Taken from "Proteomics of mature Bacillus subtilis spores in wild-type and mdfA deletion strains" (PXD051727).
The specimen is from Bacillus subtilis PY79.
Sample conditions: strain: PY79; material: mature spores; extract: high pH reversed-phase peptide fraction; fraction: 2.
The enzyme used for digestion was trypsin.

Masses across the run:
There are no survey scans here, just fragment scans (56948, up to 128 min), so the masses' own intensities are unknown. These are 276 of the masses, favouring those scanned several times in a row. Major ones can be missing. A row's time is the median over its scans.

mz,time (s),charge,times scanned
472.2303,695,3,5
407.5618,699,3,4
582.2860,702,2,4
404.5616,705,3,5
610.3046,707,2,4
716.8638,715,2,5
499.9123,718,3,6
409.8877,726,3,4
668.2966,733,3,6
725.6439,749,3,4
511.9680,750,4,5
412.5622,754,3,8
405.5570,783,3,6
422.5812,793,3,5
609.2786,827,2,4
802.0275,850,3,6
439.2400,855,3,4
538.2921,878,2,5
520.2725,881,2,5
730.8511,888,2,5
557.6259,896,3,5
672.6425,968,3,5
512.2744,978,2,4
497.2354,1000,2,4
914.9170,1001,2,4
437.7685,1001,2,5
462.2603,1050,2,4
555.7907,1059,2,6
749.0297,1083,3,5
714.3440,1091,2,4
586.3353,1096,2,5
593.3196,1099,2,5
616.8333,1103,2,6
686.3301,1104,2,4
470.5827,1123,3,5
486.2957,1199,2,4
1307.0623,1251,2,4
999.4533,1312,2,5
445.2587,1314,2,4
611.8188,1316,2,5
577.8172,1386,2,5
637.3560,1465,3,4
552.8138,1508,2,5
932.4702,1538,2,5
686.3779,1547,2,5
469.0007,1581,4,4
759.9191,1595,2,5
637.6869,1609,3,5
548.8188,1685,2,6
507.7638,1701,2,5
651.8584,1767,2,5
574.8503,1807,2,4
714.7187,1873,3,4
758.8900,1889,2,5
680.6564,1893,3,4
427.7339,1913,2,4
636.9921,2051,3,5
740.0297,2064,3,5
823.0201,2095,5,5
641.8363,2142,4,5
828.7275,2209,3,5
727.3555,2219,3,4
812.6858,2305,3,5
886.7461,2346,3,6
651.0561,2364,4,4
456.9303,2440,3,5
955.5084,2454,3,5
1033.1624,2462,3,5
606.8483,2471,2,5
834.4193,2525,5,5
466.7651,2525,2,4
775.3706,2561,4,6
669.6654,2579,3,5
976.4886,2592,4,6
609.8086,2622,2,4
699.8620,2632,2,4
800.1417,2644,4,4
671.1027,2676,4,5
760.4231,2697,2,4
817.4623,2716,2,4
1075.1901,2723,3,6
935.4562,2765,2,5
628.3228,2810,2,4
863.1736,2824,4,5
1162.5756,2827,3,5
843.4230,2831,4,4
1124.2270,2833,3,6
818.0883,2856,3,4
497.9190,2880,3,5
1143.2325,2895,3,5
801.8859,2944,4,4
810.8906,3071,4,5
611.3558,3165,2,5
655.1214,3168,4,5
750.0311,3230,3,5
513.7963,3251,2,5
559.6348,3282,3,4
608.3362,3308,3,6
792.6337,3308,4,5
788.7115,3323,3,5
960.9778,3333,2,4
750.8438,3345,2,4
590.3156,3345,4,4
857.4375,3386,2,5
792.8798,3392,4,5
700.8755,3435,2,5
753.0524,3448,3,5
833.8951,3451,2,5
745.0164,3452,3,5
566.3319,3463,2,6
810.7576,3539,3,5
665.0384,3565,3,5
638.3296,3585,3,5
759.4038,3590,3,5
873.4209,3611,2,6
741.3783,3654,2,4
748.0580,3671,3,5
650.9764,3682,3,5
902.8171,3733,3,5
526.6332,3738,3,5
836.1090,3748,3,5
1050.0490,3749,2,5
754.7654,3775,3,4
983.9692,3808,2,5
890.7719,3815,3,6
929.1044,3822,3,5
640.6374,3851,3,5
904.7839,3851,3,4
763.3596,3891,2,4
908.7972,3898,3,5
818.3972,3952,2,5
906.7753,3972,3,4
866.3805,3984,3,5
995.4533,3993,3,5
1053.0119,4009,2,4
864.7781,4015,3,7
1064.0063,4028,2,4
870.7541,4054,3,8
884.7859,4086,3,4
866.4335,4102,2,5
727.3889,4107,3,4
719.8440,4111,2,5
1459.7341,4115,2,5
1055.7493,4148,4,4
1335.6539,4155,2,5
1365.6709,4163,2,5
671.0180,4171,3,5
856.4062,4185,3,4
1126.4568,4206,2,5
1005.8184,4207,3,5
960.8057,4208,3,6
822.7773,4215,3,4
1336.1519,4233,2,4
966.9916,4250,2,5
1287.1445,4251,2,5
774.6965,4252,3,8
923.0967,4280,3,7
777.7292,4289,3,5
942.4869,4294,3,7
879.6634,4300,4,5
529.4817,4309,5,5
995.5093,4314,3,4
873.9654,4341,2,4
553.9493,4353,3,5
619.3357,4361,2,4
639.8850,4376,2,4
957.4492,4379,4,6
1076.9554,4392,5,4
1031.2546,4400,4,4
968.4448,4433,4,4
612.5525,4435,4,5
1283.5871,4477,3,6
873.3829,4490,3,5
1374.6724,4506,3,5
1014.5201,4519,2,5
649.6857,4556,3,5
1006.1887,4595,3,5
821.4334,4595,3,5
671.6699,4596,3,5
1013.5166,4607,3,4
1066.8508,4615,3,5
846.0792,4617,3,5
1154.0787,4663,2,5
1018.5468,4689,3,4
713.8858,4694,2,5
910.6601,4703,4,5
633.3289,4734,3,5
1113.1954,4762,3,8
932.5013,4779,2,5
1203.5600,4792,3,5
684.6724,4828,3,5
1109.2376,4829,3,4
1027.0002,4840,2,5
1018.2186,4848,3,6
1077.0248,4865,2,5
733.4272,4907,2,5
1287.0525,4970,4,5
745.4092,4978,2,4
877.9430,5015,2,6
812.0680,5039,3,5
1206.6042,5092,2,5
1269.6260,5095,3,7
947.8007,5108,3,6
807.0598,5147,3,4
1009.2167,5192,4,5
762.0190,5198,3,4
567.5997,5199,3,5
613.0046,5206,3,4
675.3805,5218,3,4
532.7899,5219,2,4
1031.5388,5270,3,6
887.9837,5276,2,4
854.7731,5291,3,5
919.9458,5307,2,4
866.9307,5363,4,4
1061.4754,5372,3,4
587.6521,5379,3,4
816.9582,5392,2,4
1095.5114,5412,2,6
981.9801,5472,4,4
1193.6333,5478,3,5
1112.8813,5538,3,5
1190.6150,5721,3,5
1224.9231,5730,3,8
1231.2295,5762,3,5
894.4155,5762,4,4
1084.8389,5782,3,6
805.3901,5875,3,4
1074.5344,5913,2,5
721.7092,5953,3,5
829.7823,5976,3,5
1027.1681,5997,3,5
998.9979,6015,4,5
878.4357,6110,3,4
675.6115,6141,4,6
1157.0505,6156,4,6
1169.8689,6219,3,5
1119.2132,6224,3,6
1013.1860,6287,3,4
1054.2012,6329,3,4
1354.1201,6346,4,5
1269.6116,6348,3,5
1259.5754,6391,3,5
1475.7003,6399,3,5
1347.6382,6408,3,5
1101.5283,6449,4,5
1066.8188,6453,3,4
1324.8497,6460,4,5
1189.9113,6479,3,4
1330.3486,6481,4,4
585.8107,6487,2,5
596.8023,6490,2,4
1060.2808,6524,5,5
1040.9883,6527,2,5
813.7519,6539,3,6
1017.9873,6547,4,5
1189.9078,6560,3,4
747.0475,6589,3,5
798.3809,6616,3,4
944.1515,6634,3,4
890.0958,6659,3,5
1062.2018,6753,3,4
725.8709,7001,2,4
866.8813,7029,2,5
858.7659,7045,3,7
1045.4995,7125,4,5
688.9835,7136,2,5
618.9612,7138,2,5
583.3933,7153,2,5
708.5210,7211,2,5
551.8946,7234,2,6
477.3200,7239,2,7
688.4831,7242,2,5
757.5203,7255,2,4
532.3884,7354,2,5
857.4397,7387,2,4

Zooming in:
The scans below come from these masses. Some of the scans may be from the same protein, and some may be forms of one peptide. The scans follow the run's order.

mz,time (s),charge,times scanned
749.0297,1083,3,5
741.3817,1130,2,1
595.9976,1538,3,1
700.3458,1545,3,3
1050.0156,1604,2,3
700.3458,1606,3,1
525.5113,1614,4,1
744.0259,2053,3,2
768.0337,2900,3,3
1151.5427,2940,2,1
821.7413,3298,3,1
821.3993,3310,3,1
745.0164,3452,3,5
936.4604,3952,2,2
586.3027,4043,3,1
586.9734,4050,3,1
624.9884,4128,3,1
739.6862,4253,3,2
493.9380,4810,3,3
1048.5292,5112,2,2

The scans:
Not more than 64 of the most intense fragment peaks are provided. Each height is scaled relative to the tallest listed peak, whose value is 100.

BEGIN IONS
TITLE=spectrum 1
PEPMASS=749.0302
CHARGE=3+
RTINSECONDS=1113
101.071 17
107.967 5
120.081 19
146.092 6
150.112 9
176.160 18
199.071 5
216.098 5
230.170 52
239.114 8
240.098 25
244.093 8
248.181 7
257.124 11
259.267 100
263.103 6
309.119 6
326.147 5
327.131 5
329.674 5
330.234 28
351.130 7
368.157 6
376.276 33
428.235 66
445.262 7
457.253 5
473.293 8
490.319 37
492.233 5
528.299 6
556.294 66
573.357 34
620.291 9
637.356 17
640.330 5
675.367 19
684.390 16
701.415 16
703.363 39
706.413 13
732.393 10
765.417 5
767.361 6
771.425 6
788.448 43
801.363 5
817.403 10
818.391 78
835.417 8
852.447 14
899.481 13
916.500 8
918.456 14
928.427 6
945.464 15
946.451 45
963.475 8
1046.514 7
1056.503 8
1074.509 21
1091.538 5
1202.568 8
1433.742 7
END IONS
Peak identities: 376.276 [y1 +K(tmt)], 490.319 [y2 +N], 637.356 [y3 +M(ox)], 765.417 [y4 +Q], 852.447 [y5 +S], 492.233 [b2 +(tmt)-M(ox)D], 620.291 [b3 +Q], 767.361 [b4 +F], 473.293 [y2-NH3], 573.357 [y3-CH4SO], 701.415 [y4-CH4SO], 788.448 [y5-CH4SO], 835.417 [y5-NH3], 963.475 [y6-NH3], 1091.538 [y7-NH3], 428.235 [b2-CH4SO], 556.294 [b3-CH4SO], 703.363 [b4-CH4SO], 817.403 [b5-CH4SO], 945.464 [b6-CH4SO], 101.071 [Q immonium], 120.081 [F immonium], 230.170 [cleaved tag]
Putative peptide: (tmt)-M(ox)DQFNQQQQSQM(ox)NK(tmt) (prob. 0.99)
Protein: Spore coat protein F-like protein YhcQ (yhcQ, P54601)

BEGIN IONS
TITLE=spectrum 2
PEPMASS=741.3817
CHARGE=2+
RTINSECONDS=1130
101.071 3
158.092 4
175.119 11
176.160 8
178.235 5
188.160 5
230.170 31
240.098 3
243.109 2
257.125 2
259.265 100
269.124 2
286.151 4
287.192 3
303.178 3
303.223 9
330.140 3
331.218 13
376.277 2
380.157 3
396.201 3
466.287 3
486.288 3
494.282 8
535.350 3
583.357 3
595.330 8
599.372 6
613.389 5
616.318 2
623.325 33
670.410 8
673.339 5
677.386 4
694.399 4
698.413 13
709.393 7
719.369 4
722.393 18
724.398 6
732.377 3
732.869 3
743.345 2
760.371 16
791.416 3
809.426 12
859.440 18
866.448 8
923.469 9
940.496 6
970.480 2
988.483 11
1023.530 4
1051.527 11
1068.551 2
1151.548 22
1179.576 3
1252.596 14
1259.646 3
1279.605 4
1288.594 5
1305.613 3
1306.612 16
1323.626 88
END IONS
Peak identities: 175.119 [y1 +R], 303.178 [y2 +Q], 616.318 [y5 +GQQ], 673.339 [y6 +G], 760.371 [y7 +S], 859.440 [y8 +V], 988.483 [y9 +E], 1151.548 [y10 +Y], 331.218 [b1 +(tmt)-T], 494.282 [b2 +Y], 623.325 [b3 +E], 722.393 [b4 +V], 809.426 [b5 +S], 866.448 [b6 +G], 923.469 [b7 +G], 1051.527 [b8 +Q], 158.092 [y1-NH3], 286.151 [y2-NH3], 743.345 [y7-NH3], 970.480 [y9-H2O], 791.416 [b5-H2O], 303.223 [a1], 466.287 [a2], 595.330 [a3], 694.399 [a4], 1023.530 [a8], 732.377 [parent-H2O++], 732.869 [parent-NH3++], 243.109 [int GGQ], 330.140 [int SGGQ], 101.071 [Q immonium], 230.170 [cleaved tag]
Putative peptide: (tmt)-TYEVSGGQQQR (prob. 0.99)
Protein: Uncharacterized ABC transporter ATP-binding protein YvcR (yvcR, O06980)

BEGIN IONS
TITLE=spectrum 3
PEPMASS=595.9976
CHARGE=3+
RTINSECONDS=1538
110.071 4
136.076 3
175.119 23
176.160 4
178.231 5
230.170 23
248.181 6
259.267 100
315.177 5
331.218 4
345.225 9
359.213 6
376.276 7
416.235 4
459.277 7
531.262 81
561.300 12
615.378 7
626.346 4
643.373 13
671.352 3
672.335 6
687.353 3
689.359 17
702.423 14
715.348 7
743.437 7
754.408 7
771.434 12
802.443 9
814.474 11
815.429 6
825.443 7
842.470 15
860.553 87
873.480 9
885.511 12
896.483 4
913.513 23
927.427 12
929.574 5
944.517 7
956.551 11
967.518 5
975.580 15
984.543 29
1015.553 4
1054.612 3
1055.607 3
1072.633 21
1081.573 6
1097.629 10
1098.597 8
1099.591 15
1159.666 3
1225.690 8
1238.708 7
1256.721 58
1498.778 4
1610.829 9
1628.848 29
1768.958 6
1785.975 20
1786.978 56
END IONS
Peak identities: 175.119 [y1 +R], 345.225 [y3 +GI], 561.300 [y5 +SE], 689.359 [y6 +Q], 802.443 [y7 +I], 873.480 [y8 +A], 944.517 [y9 +A], 1015.553 [y10 +A], 643.373 [b3 +(tmt)-RQE], 771.434 [b4 +Q], 842.470 [b5 +A], 913.513 [b6 +A], 984.543 [b7 +A], 1097.629 [b8 +I], 1225.690 [b9 +Q], 1498.778 [b12 +SEG], 671.352 [y6-H2O], 672.335 [y6-NH3], 626.346 [b3-NH3], 754.408 [b4-NH3], 825.443 [b5-NH3], 896.483 [b6-NH3], 967.518 [b7-NH3], 615.378 [a3], 743.437 [a4], 814.474 [a5], 885.511 [a6], 956.551 [a7], 1785.975 [parent], 230.170 [cleaved tag]
Putative peptide: (tmt)-RQEQAAAIQSEGIR (prob. 0.99)
Protein: 2-dehydropantoate 2-reductase (panE, O34661)
Likely interfering peptide: (tmt)-EGDPSPDGK(tmt)GTIR/3 at m/z 596.33, with 416.235 [b2], 531.262 [b3], 715.348 [b5], 860.553 [y6], 927.427 [b7], 975.580 [y7], 1072.633 [y8], 1159.666 [y9], 1256.721 [y10]

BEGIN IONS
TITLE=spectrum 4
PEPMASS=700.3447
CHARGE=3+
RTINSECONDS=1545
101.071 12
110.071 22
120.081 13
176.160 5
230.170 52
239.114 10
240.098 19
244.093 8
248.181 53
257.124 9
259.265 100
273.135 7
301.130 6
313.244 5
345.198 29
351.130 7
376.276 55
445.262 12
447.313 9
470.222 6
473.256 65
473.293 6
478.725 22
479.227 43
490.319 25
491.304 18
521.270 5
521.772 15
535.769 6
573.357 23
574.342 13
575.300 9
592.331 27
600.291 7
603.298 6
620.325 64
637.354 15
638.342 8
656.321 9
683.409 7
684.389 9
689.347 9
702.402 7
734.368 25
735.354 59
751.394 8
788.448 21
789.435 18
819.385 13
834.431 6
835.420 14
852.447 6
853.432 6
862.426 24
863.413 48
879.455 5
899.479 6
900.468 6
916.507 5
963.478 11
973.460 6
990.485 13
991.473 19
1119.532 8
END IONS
Compared with scan 1, this peptide measures about 146.06 Da lighter. The peaks in common include that scan's y1, y2, y3 and y5.
Peak identities: 376.276 [y1 +K(tmt)], 490.319 [y2 +N], 637.354 [y3 +M(ox)], 852.447 [y5 +SQ], 345.198 [b1 +(tmt)-D], 473.256 [b2 +Q], 620.325 [b3 +F], 735.354 [b4 +N(deam)], 863.413 [b5 +Q], 991.473 [b6 +Q], 1119.532 [b7 +Q], 473.293 [y2-NH3], 573.357 [y3-CH4SO], 788.448 [y5-CH4SO], 834.431 [y5-H2O], 835.420 [y5-NH3], 916.507 [y6-CH4SO], 963.478 [y6-NH3], 603.298 [b3-NH3], 973.460 [b6-H2O], 445.262 [a2], 592.331 [a3], 244.093 [int N(deam)Q], 257.124 [int QQ], 101.071 [Q immonium], 120.081 [F immonium], 230.170 [cleaved tag]
Putative peptide: (tmt)-DQFN(deam)QQQQSQM(ox)NK(tmt) (prob. 0.65); else (tmt)-DQFNQ(deam)QQQSQM(ox)NK(tmt) (prob. 0.15); else (tmt)-DQFNQQ(deam)QQSQM(ox)NK(tmt) (prob. 0.10); else (tmt)-DQFNQQQ(deam)QSQM(ox)NK(tmt) (prob. 0.10)
The peaks do not settle the modification site.
Protein: Spore coat protein F-like protein YhcQ (yhcQ, P54601)

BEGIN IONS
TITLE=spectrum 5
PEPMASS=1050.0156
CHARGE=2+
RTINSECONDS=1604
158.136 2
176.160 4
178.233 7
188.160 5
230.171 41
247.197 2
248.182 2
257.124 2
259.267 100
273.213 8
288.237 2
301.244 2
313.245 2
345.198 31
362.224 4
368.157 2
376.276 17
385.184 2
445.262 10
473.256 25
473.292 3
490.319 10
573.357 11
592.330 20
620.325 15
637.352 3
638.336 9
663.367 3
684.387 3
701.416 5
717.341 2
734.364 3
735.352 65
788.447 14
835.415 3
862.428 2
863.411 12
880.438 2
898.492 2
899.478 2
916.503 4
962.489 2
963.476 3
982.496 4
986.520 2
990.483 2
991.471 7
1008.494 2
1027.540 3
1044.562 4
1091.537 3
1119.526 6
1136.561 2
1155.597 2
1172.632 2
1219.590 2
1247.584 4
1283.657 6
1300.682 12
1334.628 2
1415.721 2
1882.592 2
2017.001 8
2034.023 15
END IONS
Relative to scan 1, this peptide measures about 146.05 Da lighter. The peaks in common include scan 1's y1, y2 and y3.
Peak identities: 376.276 [y1 +K(tmt)], 490.319 [y2 +N], 637.352 [y3 +M(ox)], 345.198 [b1 +(tmt)-D], 473.256 [b2 +Q], 620.325 [b3 +F], 735.352 [b4 +N(deam)], 863.411 [b5 +Q], 991.471 [b6 +Q], 1119.526 [b7 +Q], 1247.584 [b8 +Q], 1334.628 [b9 +S], 473.292 [y2-NH3], 573.357 [y3-CH4SO], 701.416 [y4-CH4SO], 788.447 [y5-CH4SO], 835.415 [y5-NH3], 916.503 [y6-CH4SO], 962.489 [y6-H2O], 963.476 [y6-NH3], 1044.562 [y7-CH4SO], 1091.537 [y7-NH3], 1219.590 [y8-NH3], 1300.682 [y9-CH4SO], 717.341 [b4-H2O], 445.262 [a2], 592.330 [a3], 257.124 [int QQ], 385.184 [int QQQ], 230.171 [cleaved tag]
Putative peptide: (tmt)-DQFN(deam)QQQQSQM(ox)NK(tmt) (prob. 0.95)
Protein: Spore coat protein F-like protein YhcQ (yhcQ, P54601)

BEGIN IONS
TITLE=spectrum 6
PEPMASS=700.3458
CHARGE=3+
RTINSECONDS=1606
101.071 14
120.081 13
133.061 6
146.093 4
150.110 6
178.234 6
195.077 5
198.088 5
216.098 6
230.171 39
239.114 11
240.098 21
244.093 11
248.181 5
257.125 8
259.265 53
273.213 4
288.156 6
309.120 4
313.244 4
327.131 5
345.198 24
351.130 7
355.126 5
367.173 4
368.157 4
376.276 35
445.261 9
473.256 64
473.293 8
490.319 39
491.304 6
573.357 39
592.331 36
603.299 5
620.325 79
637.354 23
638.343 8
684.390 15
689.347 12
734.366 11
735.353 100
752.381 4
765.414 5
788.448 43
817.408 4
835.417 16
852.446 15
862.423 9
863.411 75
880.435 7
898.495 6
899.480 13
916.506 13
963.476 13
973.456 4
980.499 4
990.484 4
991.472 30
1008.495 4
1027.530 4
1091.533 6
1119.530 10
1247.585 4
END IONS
The same neutral mass as scan 5, in a different charge state and at about the same time. Shared peaks include that scan's b4, b5, b6, b7, b8, y1, y2 and y3.
Peak identities: 376.276 [y1 +K(tmt)], 490.319 [y2 +N], 637.354 [y3 +M(ox)], 765.414 [y4 +Q], 852.446 [y5 +S], 980.499 [y6 +Q], 345.198 [b1 +(tmt)-D], 473.256 [b2 +Q], 620.325 [b3 +F], 735.353 [b4 +N(deam)], 863.411 [b5 +Q], 991.472 [b6 +Q], 1119.530 [b7 +Q], 1247.585 [b8 +Q], 473.293 [y2-NH3], 573.357 [y3-CH4SO], 788.448 [y5-CH4SO], 835.417 [y5-NH3], 916.506 [y6-CH4SO], 963.476 [y6-NH3], 1091.533 [y7-NH3], 603.299 [b3-NH3], 973.456 [b6-H2O], 445.261 [a2], 592.331 [a3], 198.088 [int QS-H2O], 216.098 [int QS], 244.093 [int N(deam)Q], 257.125 [int QQ], 101.071 [Q immonium], 120.081 [F immonium], 230.171 [cleaved tag]
Putative peptide: (tmt)-DQFN(deam)QQQQSQM(ox)NK(tmt) (prob. 0.95)
Protein: Spore coat protein F-like protein YhcQ (yhcQ, P54601)

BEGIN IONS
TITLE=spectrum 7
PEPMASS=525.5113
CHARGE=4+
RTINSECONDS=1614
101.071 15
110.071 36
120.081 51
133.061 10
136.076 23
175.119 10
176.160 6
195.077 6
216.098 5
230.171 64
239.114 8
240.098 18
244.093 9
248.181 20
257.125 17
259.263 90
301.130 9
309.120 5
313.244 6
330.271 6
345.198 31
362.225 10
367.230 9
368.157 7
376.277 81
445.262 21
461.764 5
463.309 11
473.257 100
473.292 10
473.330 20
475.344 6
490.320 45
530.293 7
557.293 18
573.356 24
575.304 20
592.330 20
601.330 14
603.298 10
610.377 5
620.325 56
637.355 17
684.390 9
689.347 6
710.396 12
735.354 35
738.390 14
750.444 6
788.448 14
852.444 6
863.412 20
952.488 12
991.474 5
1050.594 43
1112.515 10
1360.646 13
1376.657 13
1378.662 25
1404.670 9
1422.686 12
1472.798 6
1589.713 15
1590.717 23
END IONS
The same neutral mass as scan 6, at another charge and at about the same time. The peaks in common include scan 6's b3, b4, b5, b6, y1, y2, y3 and y5.
Peak identities: 376.277 [y1 +K(tmt)], 490.320 [y2 +N], 637.355 [y3 +M(ox)], 852.444 [y5 +SQ], 345.198 [b1 +(tmt)-D], 473.257 [b2 +Q], 620.325 [b3 +F], 735.354 [b4 +N(deam)], 863.412 [b5 +Q], 991.474 [b6 +Q], 473.292 [y2-NH3], 573.356 [y3-CH4SO], 788.448 [y5-CH4SO], 603.298 [b3-NH3], 445.262 [a2], 592.330 [a3], 216.098 [int QS], 244.093 [int N(deam)Q], 257.125 [int QQ], 101.071 [Q immonium], 120.081 [F immonium], 230.171 [cleaved tag]
Putative peptide: (tmt)-DQFN(deam)QQQQSQM(ox)NK(tmt) (prob. 0.98)
Protein: Spore coat protein F-like protein YhcQ (yhcQ, P54601)

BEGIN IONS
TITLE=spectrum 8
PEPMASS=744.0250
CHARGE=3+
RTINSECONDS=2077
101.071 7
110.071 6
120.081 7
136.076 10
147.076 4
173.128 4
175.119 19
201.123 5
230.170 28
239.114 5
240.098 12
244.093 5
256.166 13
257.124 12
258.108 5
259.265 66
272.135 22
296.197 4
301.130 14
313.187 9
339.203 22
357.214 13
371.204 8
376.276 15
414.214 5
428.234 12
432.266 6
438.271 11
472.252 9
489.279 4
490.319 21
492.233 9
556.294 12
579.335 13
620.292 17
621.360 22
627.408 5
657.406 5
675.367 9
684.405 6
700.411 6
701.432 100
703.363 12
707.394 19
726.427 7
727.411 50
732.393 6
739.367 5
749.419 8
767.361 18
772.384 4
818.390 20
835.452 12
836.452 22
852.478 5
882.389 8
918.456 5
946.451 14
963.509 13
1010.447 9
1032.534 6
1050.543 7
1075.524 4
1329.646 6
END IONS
Relative to scan 1, this peptide measures about 15.02 Da lighter. Shared peaks include scan 1's b2, b3, b4, y1 and y2.
Peak identities: 376.276 [y1 +K(tmt)], 490.319 [y2 +N], 621.360 [y3 +M], 749.419 [y4 +Q], 836.452 [y5 +S], 492.233 [b2 +(tmt)-M(ox)D], 620.292 [b3 +Q], 767.361 [b4 +F], 882.389 [b5 +N(deam)], 1010.447 [b6 +Q], 732.393 [y4-NH3], 428.234 [b2-CH4SO], 556.294 [b3-CH4SO], 703.363 [b4-CH4SO], 818.390 [b5-CH4SO], 946.451 [b6-CH4SO], 739.367 [a4], 101.071 [Q immonium], 120.081 [F immonium], 230.170 [cleaved tag]
Putative peptide: (tmt)-M(ox)DQFN(deam)QQQQSQMNK(tmt) (prob. 0.98)
Protein: Spore coat protein F-like protein YhcQ (yhcQ, P54601)

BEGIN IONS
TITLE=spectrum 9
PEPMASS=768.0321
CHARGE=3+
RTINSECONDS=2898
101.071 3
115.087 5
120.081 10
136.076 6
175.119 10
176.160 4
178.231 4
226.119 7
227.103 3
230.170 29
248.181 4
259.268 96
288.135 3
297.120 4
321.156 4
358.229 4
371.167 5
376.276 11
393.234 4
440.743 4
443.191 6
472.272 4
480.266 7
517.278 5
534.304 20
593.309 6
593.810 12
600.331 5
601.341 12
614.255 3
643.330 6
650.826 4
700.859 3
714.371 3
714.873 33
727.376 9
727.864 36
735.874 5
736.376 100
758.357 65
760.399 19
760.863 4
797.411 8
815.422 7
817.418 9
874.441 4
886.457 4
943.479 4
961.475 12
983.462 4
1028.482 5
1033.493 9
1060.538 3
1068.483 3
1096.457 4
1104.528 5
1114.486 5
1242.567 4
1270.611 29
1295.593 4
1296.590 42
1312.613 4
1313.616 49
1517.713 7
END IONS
Peak identities: 175.119 [y1 +R], 534.304 [y4 +PVY], 760.399 [y6 +PE], 874.441 [y7 +N], 961.475 [y8 +S], 1060.538 [y9 +V], 393.234 [b1 +(tmt)-Y], 480.266 [b2 +S], 643.330 [b3 +Y], 758.357 [b4 +D], 983.462 [b6 +PQ], 321.156 [y2-NH3], 517.278 [y4-NH3], 101.071 [Q immonium], 136.076 [Y immonium], 230.170 [cleaved tag]
Putative peptide: (tmt)-YSYDPQSGDVSNPEPVYR (prob. 0.99)
Protein: Putative sugar lactone lactonase YvrE (yvrE, O34940)

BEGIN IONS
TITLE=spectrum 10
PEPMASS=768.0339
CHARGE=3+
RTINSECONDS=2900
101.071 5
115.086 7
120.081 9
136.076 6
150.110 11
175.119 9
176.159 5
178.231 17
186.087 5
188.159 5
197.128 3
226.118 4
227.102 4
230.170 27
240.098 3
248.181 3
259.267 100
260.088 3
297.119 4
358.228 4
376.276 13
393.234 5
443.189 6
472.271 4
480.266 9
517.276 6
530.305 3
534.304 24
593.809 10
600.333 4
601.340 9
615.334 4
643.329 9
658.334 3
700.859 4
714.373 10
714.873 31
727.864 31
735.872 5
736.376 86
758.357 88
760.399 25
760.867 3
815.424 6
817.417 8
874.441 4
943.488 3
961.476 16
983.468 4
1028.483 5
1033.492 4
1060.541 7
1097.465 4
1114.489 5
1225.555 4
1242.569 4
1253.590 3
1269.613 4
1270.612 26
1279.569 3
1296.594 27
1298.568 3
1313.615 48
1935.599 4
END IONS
The same precursor as scan 9 and at about the same time. Shared peaks include scan 9's b4, b6, y1, y4, y6, y7, y8 and y9.
Peak identities: 175.119 [y1 +R], 534.304 [y4 +PVY], 760.399 [y6 +PE], 874.441 [y7 +N], 961.476 [y8 +S], 1060.541 [y9 +V], 393.234 [b1 +(tmt)-Y], 480.266 [b2 +S], 643.329 [b3 +Y], 758.357 [b4 +D], 983.468 [b6 +PQ], 517.276 [y4-NH3], 615.334 [a3], 260.088 [int SGD], 101.071 [Q immonium], 136.076 [Y immonium], 230.170 [cleaved tag]
Putative peptide: (tmt)-YSYDPQSGDVSNPEPVYR (prob. 0.99)
Protein: Putative sugar lactone lactonase YvrE (yvrE, O34940)

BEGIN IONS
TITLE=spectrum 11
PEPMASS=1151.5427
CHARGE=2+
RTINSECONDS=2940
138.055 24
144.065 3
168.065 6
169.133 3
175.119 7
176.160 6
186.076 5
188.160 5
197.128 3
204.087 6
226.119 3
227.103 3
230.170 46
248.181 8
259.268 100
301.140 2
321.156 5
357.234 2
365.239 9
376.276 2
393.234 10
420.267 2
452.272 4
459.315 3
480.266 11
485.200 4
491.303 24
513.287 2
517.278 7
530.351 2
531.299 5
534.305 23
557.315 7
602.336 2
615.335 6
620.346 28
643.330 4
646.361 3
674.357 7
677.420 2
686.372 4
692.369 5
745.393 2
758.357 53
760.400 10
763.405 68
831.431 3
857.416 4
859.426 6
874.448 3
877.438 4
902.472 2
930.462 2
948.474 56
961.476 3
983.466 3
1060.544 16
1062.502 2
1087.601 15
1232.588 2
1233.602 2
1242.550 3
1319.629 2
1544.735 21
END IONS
The same neutral mass as scan 9, in a different charge state. Shared peaks include scan 9's b4, b6, y1, y4, y6, y7, y8 and y9.
Peak identities: 175.119 [y1 +R], 534.305 [y4 +PVY], 760.400 [y6 +PE], 874.448 [y7 +N], 961.476 [y8 +S], 1060.544 [y9 +V], 1232.588 [y11 +GD], 1319.629 [y12 +S], 1544.735 [y14 +PQ], 393.234 [b1 +(tmt)-Y], 480.266 [b2 +S], 643.330 [b3 +Y], 758.357 [b4 +D], 983.466 [b6 +PQ], 1242.550 [b9 +SGD], 321.156 [y2-NH3], 517.278 [y4-NH3], 857.416 [y7-NH3], 365.239 [a1], 452.272 [a2], 615.335 [a3], 485.200 [int PQSGD], 230.170 [cleaved tag], 1233.602 [y11 iso1]
Putative peptide: (tmt)-YSYDPQSGDVSNPEPVYR (prob. 0.99)
Protein: Putative sugar lactone lactonase YvrE (yvrE, O34940)

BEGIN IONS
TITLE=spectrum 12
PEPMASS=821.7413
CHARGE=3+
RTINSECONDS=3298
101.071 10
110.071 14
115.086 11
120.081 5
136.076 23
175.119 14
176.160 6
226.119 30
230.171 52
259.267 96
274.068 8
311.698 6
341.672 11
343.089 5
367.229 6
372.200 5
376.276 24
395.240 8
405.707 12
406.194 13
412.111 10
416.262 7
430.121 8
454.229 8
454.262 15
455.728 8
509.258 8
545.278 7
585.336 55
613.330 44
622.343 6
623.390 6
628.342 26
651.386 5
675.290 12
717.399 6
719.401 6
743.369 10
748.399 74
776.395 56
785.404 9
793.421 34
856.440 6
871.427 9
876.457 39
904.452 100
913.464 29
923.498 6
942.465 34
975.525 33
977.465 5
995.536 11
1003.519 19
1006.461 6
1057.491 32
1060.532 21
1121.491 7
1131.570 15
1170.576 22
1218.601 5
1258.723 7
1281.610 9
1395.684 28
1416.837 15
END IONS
Peak identities: 175.119 [y1 +R], 416.262 [y3 +QL], 1006.461 [y8], 1121.491 [y9 +D], 613.330 [b3 +(tmt)-YGY], 776.395 [b4 +Y], 904.452 [b5 +Q], 1003.519 [b6 +V], 628.342 [y5-CH4SO], 743.369 [y6-CH4SO], 871.427 [y7-CH4SO], 942.465 [y8-CH4SO], 1057.491 [y9-CH4SO], 1170.576 [y10-CH4SO], 585.336 [a3], 975.525 [a6], 454.229 [int PQLD], 101.071 [Q immonium], 136.076 [Y immonium], 230.171 [cleaved tag]
Putative peptide: (tmt)-YGYYQVPQLDAQDM(ox)EQLR selected as M+1 (prob. 0.60); else something else (prob. 0.40)
Protein: a variant or close relative of Spore coat protein F-like protein YhcQ (yhcQ, P54601), if the peptide is right

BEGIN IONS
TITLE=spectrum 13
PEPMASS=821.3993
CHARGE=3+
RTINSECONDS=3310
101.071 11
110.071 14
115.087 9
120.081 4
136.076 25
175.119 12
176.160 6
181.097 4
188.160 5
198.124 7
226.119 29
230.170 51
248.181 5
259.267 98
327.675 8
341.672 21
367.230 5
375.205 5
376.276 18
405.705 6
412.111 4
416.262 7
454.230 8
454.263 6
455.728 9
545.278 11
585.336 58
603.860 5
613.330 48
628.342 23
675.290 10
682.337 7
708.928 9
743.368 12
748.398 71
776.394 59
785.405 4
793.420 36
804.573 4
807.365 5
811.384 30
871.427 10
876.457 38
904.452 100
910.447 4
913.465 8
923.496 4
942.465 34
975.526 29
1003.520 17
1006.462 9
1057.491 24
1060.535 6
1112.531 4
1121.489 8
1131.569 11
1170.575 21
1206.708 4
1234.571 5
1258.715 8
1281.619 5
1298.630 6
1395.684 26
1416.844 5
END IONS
Peak identities: 175.119 [y1 +R], 416.262 [y3 +QL], 807.365 [y6 +DM(ox)E], 1006.462 [y8 +AQ], 1121.489 [y9 +D], 1234.571 [y10 +L], 613.330 [b3 +(tmt)-YGY], 776.394 [b4 +Y], 904.452 [b5 +Q], 1003.520 [b6 +V], 628.342 [y5-CH4SO], 743.368 [y6-CH4SO], 871.427 [y7-CH4SO], 942.465 [y8-CH4SO], 1057.491 [y9-CH4SO], 1170.575 [y10-CH4SO], 1298.630 [y11-CH4SO], 1395.684 [y12-CH4SO], 454.230 [int PQLD], 101.071 [Q immonium], 136.076 [Y immonium], 230.170 [cleaved tag]
Putative peptide: (tmt)-YGYYQVPQLDAQDM(ox)EQLR (prob. 0.99)
Protein: a variant or close relative of Spore coat protein F-like protein YhcQ (yhcQ, P54601)

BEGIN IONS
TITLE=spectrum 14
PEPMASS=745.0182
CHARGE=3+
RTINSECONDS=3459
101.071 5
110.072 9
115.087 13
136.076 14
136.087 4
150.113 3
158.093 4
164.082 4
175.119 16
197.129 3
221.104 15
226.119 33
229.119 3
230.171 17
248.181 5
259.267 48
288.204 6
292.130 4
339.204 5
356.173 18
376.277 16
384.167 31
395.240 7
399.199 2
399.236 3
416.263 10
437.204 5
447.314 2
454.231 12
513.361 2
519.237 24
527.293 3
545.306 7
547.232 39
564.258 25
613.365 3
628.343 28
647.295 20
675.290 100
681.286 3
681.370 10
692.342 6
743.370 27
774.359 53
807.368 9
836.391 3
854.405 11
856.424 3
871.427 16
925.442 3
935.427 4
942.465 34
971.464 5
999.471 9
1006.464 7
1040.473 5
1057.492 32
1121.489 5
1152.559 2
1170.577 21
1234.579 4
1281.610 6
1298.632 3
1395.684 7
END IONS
Compared with scan 13, this peptide measures about 229.14 Da lighter. Shared peaks include scan 13's y1, y3, y6, y8, y9 and y10.
Peak identities: 175.119 [y1 +R], 288.204 [y2 +L], 416.263 [y3 +Q], 545.306 [y4 +E], 692.342 [y5 +M(ox)], 807.368 [y6 +D], 935.427 [y7 +Q], 1006.464 [y8 +A], 1121.489 [y9 +D], 1234.579 [y10 +L], 925.442 [y15++], 158.093 [y1-NH3], 399.236 [y3-NH3], 527.293 [y4-H2O], 628.343 [y5-CH4SO], 743.370 [y6-CH4SO], 871.427 [y7-CH4SO], 942.465 [y8-CH4SO], 1057.492 [y9-CH4SO], 1170.577 [y10-CH4SO], 1298.632 [y11-CH4SO], 1395.684 [y12-CH4SO], 339.204 [int PQL], 454.231 [int PQLD], 101.071 [Q immonium], 136.076 [Y immonium]
Putative peptide: YGYYQVPQLDAQDM(ox)EQLR (prob. 0.90)
Protein: a variant or close relative of Spore coat protein F-like protein YhcQ (yhcQ, P54601)

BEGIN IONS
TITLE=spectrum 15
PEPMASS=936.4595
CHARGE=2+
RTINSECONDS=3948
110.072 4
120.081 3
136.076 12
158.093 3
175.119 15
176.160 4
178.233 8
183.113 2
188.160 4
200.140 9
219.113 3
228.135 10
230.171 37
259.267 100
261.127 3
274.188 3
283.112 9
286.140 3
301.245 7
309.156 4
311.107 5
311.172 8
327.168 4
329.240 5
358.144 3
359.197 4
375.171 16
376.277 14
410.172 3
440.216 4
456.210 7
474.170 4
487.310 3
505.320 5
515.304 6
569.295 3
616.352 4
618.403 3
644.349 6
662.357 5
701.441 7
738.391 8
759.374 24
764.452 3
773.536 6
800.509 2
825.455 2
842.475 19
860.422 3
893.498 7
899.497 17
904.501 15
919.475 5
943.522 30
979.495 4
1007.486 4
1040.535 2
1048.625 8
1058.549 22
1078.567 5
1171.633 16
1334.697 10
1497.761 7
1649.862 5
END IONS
Peak identities: 175.119 [y1 +R], 274.188 [y2 +V], 842.475 [y7], 943.522 [y8 +T], 1058.549 [y9 +D], 1171.633 [y10 +I], 1334.697 [y11 +Y], 1497.761 [y12 +Y], 228.135 [b2 +NL], 375.171 [b3 +M(ox)], 158.093 [y1-NH3], 825.455 [y7-NH3], 1040.535 [y9-H2O], 311.172 [b3-CH4SO], 358.144 [b3-NH3], 200.140 [a2], 309.156 [int PTQ-H2O], 327.168 [int PTQ], 440.216 [int YYI], 456.210 [int PTQE], 474.170 [int M(ox)YY], 569.295 [int PTQEI], 136.076 [Y immonium]
Putative peptide: NLM(ox)YYIDTPTQEIVR (prob. 0.99)
Protein: Putative sugar lactone lactonase YvrE (yvrE, O34940)

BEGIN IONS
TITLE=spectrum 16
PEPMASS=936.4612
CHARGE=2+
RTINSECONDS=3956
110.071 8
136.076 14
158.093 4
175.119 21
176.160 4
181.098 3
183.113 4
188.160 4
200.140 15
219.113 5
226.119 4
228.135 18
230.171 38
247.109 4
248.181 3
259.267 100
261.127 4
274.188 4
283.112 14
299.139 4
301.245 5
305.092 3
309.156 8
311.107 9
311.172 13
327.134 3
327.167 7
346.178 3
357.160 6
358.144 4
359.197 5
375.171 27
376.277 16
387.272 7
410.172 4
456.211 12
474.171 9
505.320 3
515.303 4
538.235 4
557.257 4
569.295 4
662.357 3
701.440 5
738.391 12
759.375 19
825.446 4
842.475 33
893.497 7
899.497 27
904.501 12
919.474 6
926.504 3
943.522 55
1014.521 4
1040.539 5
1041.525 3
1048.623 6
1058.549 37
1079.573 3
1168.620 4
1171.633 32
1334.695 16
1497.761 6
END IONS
The same precursor as scan 15 and at about the same time. The peaks in common include that scan's y1, y2, y7, y8, y9, y10, y11 and y12.
Peak identities: 175.119 [y1 +R], 274.188 [y2 +V], 387.272 [y3 +I], 842.475 [y7], 943.522 [y8 +T], 1058.549 [y9 +D], 1171.633 [y10 +I], 1334.695 [y11 +Y], 1497.761 [y12 +Y], 228.135 [b2 +NL], 375.171 [b3 +M(ox)], 538.235 [b4 +Y], 158.093 [y1-NH3], 825.446 [y7-NH3], 926.504 [y8-NH3], 1040.539 [y9-H2O], 1041.525 [y9-NH3], 311.172 [b3-CH4SO], 357.160 [b3-H2O], 358.144 [b3-NH3], 200.140 [a2], 261.127 [int LM(ox)], 283.112 [int M(ox)Y-CO], 299.139 [int YY-CO], 309.156 [int PTQ-H2O], 311.107 [int M(ox)Y], 327.134 [int YY], 327.167 [int PTQ], 456.211 [int PTQE], 474.171 [int M(ox)YY], 569.295 [int PTQEI], 136.076 [Y immonium]
Putative peptide: NLM(ox)YYIDTPTQEIVR (prob. 0.99)
Protein: Putative sugar lactone lactonase YvrE (yvrE, O34940)

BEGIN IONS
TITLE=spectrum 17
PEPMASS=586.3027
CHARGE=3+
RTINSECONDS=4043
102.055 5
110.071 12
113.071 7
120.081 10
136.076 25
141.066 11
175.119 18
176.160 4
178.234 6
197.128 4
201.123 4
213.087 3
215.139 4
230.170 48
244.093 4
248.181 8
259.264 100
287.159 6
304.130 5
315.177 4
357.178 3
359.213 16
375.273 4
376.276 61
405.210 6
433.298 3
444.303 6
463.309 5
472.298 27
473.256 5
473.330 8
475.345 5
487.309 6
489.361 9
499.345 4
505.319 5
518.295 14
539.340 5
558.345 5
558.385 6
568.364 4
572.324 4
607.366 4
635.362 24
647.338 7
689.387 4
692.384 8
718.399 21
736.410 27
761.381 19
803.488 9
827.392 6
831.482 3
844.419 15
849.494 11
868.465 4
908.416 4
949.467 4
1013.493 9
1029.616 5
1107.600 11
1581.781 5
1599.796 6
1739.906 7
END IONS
Peak identities: 175.119 [y1 +R], 405.210 [y3 +TE], 518.295 [y4 +L], 647.338 [y5 +E], 761.381 [y6 +N], 908.416 [y7 +M(ox)], 359.213 [b1 +(tmt)-E], 472.298 [b2 +I], 635.362 [b3 +Y], 736.410 [b4 +T], 849.494 [b5 +L], 844.419 [y7-CH4SO], 718.399 [b4-H2O], 831.482 [b5-H2O], 444.303 [a2], 607.366 [a3], 357.178 [int NEL], 102.055 [E immonium], 136.076 [Y immonium], 230.170 [cleaved tag]
Putative peptide: (tmt)-EIYTLM(ox)NELTER (prob. 0.99)
Protein: Ribose import ATP-binding protein RbsA (rbsA, P36947)

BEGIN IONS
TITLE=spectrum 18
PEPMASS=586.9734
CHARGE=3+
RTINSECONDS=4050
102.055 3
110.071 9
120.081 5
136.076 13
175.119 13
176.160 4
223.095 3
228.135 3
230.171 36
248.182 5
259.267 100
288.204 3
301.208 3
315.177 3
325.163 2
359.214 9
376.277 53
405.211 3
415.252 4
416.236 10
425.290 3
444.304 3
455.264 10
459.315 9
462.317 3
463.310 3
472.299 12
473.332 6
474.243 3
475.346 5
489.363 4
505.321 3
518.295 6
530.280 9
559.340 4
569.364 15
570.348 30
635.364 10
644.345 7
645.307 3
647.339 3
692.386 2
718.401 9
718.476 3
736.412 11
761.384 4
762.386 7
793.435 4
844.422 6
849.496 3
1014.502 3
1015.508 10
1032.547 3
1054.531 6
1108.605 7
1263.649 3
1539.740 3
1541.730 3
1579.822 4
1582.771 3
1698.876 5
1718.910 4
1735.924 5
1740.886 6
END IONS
Peak identities: 175.119 [y1 +R], 405.211 [y3 +TE], 518.295 [y4 +L], 647.339 [y5 +E], 761.384 [y6 +N], 359.214 [b1 +(tmt)-E], 472.299 [b2 +I], 635.364 [b3 +Y], 736.412 [b4 +T], 849.496 [b5 +L], 844.422 [y7-CH4SO], 718.401 [b4-H2O], 444.304 [a2], 102.055 [E immonium], 136.076 [Y immonium], 230.171 [cleaved tag], 762.386 [y6 iso1]
Putative peptide: (tmt)-EIYTLM(ox)NELTER selected as M+2 (prob. 0.99)
Protein: Ribose import ATP-binding protein RbsA (rbsA, P36947)

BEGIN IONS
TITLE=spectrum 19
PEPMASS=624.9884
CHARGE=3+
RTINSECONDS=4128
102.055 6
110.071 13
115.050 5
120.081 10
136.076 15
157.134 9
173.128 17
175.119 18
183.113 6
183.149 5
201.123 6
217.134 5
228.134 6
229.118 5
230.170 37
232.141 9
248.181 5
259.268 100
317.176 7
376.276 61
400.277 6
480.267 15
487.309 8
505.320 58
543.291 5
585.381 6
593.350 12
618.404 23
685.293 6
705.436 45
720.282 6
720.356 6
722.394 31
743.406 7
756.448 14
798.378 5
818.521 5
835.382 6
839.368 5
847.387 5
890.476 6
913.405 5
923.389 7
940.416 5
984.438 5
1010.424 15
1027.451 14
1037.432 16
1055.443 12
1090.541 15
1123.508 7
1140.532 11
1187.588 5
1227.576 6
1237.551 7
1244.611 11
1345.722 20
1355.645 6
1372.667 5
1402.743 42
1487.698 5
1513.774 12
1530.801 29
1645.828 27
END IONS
Peak identities: 175.119 [y1 +R], 232.141 [y2 +G], 720.282 [y6], 400.277 [b2 +(tmt)-AV], 756.448 [b6], 102.055 [E immonium], 230.170 [cleaved tag]
Putative peptide: (tmt)-AVIGEGPLWDEEN(deam)GR selected as M+1 (prob. 0.20); else (tmt)-AVIGEGPLWDEENGR selected as M+2 (prob. 0.10); else something else (prob. 0.70)
Either deamidation, or the instrument picked a heavier isotope.
Protein: Putative sugar lactone lactonase YvrE (yvrE, O34940), if the peptide is right

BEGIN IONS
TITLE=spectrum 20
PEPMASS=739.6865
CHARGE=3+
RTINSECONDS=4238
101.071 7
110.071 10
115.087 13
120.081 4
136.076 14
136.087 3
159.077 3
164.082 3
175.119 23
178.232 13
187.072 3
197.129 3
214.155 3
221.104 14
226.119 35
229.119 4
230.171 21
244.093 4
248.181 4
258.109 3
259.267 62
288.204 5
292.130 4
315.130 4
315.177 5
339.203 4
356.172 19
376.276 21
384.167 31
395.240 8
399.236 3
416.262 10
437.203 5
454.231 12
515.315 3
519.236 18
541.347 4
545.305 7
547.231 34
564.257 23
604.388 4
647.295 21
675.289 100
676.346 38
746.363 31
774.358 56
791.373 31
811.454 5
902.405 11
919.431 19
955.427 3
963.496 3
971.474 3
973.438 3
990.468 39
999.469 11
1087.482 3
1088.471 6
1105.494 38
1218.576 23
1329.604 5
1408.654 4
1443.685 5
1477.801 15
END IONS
Compared with scan 14, the neutral mass is about 16.00 Da lighter. Shared peaks include that scan's y1, y2, y3 and y4. Shifted by that mass: that scan's y5 to 676.346, y6 to 791.373, y7 to 919.431, y8 to 990.468, y9 to 1105.494.
Peak identities: 175.119 [y1 +R], 288.204 [y2 +L], 416.262 [y3 +Q], 545.305 [y4 +E], 676.346 [y5 +M], 791.373 [y6 +D], 919.431 [y7 +Q], 990.468 [y8 +A], 1105.494 [y9 +D], 1218.576 [y10 +L], 1443.685 [y12 +PQ], 399.236 [y3-NH3], 902.405 [y7-NH3], 973.438 [y8-NH3], 1087.482 [y9-H2O], 1088.471 [y9-NH3], 1329.604 [y11-NH3], 1408.654 [b12-H2O], 159.077 [int DA-CO], 187.072 [int DA], 197.129 [int VP], 226.119 [int PQ], 229.119 [int LD], 244.093 [int QD], 258.109 [int EQ], 292.130 [int YQ], 315.130 [int DAQ], 339.203 [int PQL], 454.231 [int PQLD], 101.071 [Q immonium], 136.076 [Y immonium]
Putative peptide: YGYYQVPQLDAQDMEQLR (prob. 0.90)
Protein: a variant or close relative of Spore coat protein F-like protein YhcQ (yhcQ, P54601)

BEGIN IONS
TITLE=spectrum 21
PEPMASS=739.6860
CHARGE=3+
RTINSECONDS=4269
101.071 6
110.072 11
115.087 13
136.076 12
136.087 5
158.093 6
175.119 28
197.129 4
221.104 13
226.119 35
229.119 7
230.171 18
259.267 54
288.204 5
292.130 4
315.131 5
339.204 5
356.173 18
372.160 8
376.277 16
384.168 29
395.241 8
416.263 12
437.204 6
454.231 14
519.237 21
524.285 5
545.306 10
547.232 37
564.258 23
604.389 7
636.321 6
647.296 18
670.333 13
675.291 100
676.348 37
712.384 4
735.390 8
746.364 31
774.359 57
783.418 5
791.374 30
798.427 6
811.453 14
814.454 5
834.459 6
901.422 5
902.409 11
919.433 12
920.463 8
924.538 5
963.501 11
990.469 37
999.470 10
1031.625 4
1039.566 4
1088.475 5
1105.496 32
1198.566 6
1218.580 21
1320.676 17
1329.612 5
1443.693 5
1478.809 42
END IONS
Same precursor as scan 20. Recurring here: scan 20's y4, y5, y6, y7, y8, y9, y10 and y12.
Peak identities: 175.119 [y1 +R], 288.204 [y2 +L], 416.263 [y3 +Q], 545.306 [y4 +E], 676.348 [y5 +M], 791.374 [y6 +D], 919.433 [y7 +Q], 990.469 [y8 +A], 1105.496 [y9 +D], 1218.580 [y10 +L], 1443.693 [y12 +PQ], 158.093 [y1-NH3], 901.422 [y7-H2O], 902.409 [y7-NH3], 1088.475 [y9-NH3], 1329.612 [y11-NH3], 315.131 [int DAQ], 339.204 [int PQL], 454.231 [int PQLD], 101.071 [Q immonium], 136.076 [Y immonium]
Putative peptide: YGYYQVPQLDAQDMEQLR (prob. 0.90)
Protein: a variant or close relative of Spore coat protein F-like protein YhcQ (yhcQ, P54601)

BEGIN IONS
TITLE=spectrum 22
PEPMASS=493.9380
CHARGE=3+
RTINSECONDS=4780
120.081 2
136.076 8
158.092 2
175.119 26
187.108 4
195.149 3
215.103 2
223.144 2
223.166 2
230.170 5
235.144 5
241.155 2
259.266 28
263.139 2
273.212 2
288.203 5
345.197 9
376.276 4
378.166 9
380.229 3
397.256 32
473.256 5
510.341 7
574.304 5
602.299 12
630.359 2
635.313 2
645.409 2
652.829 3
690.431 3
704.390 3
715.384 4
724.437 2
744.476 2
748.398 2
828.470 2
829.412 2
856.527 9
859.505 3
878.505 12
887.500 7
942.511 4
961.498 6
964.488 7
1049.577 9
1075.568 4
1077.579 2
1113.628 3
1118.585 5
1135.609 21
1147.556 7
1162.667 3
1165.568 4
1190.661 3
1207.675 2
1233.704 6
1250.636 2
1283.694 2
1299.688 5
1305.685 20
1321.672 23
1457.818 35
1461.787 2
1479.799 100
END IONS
Peak identities: none made
Putative peptide: unidentified

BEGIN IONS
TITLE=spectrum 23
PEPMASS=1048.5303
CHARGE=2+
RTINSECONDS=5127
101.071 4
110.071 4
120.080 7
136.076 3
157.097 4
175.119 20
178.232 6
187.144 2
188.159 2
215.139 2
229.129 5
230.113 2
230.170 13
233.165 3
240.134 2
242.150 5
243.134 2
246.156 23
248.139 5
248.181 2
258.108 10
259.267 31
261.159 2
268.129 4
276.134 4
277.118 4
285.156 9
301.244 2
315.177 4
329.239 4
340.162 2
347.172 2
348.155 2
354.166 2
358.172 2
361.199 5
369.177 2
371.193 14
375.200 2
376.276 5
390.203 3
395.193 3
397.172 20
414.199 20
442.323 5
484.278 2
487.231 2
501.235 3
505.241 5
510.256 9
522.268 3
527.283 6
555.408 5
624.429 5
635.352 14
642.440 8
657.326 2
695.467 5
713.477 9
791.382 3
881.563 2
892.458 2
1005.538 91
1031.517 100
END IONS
Peak identities: none made
Putative peptide: none found

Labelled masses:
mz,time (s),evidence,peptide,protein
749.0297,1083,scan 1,(tmt)-M(ox)DQFNQQQQSQM(ox)NK(tmt),yhcQ
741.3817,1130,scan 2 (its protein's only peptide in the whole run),(tmt)-TYEVSGGQQQR,yvcR (rests on one peptide)
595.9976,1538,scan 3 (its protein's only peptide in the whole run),(tmt)-RQEQAAAIQSEGIR,panE (rests on one peptide)
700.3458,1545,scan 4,(tmt)-DQFN(deam)QQQQSQM(ox)NK(tmt) (site uncertain),yhcQ
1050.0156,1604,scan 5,(tmt)-DQFN(deam)QQQQSQM(ox)NK(tmt),yhcQ
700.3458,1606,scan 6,(tmt)-DQFN(deam)QQQQSQM(ox)NK(tmt),yhcQ
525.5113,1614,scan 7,(tmt)-DQFN(deam)QQQQSQM(ox)NK(tmt),yhcQ
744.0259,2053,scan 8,(tmt)-M(ox)DQFN(deam)QQQQSQMNK(tmt),yhcQ
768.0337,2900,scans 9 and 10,(tmt)-YSYDPQSGDVSNPEPVYR,yvrE
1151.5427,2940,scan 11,(tmt)-YSYDPQSGDVSNPEPVYR,yvrE
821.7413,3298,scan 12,(tmt)-YGYYQVPQLDAQDM(ox)EQLR selected as M+1 (uncertain),"a variant or close relative of yhcQ, if the peptide is right"
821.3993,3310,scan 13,(tmt)-YGYYQVPQLDAQDM(ox)EQLR,a variant or close relative of yhcQ
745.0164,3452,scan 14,YGYYQVPQLDAQDM(ox)EQLR,a variant or close relative of yhcQ
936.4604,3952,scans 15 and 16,NLM(ox)YYIDTPTQEIVR,yvrE
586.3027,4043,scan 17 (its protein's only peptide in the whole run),(tmt)-EIYTLM(ox)NELTER,rbsA (rests on one peptide)
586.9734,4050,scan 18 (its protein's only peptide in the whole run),(tmt)-EIYTLM(ox)NELTER selected as M+2,rbsA (rests on one peptide)
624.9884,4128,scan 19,(tmt)-AVIGEGPLWDEEN(deam)GR selected as M+1 (only a guess),"yvrE, if the peptide is right"
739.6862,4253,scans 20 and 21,YGYYQVPQLDAQDMEQLR,a variant or close relative of yhcQ
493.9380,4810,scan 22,unknown,-
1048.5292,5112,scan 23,unknown,-

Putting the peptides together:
- Scans 1, 4, 5, 6, 7, 8, 13, 14, 20 and 21: 3 peptides of Spore coat protein F-like protein YhcQ (yhcQ, P54601) or of its close relatives. Scan 12 may belong here too.
- Scans 9, 10, 11, 15 and 16: 2 peptides of Putative sugar lactone lactonase YvrE (yvrE, O34940). These scans cover residues 155-187 of its 292 residues. Scan 19 may belong here too.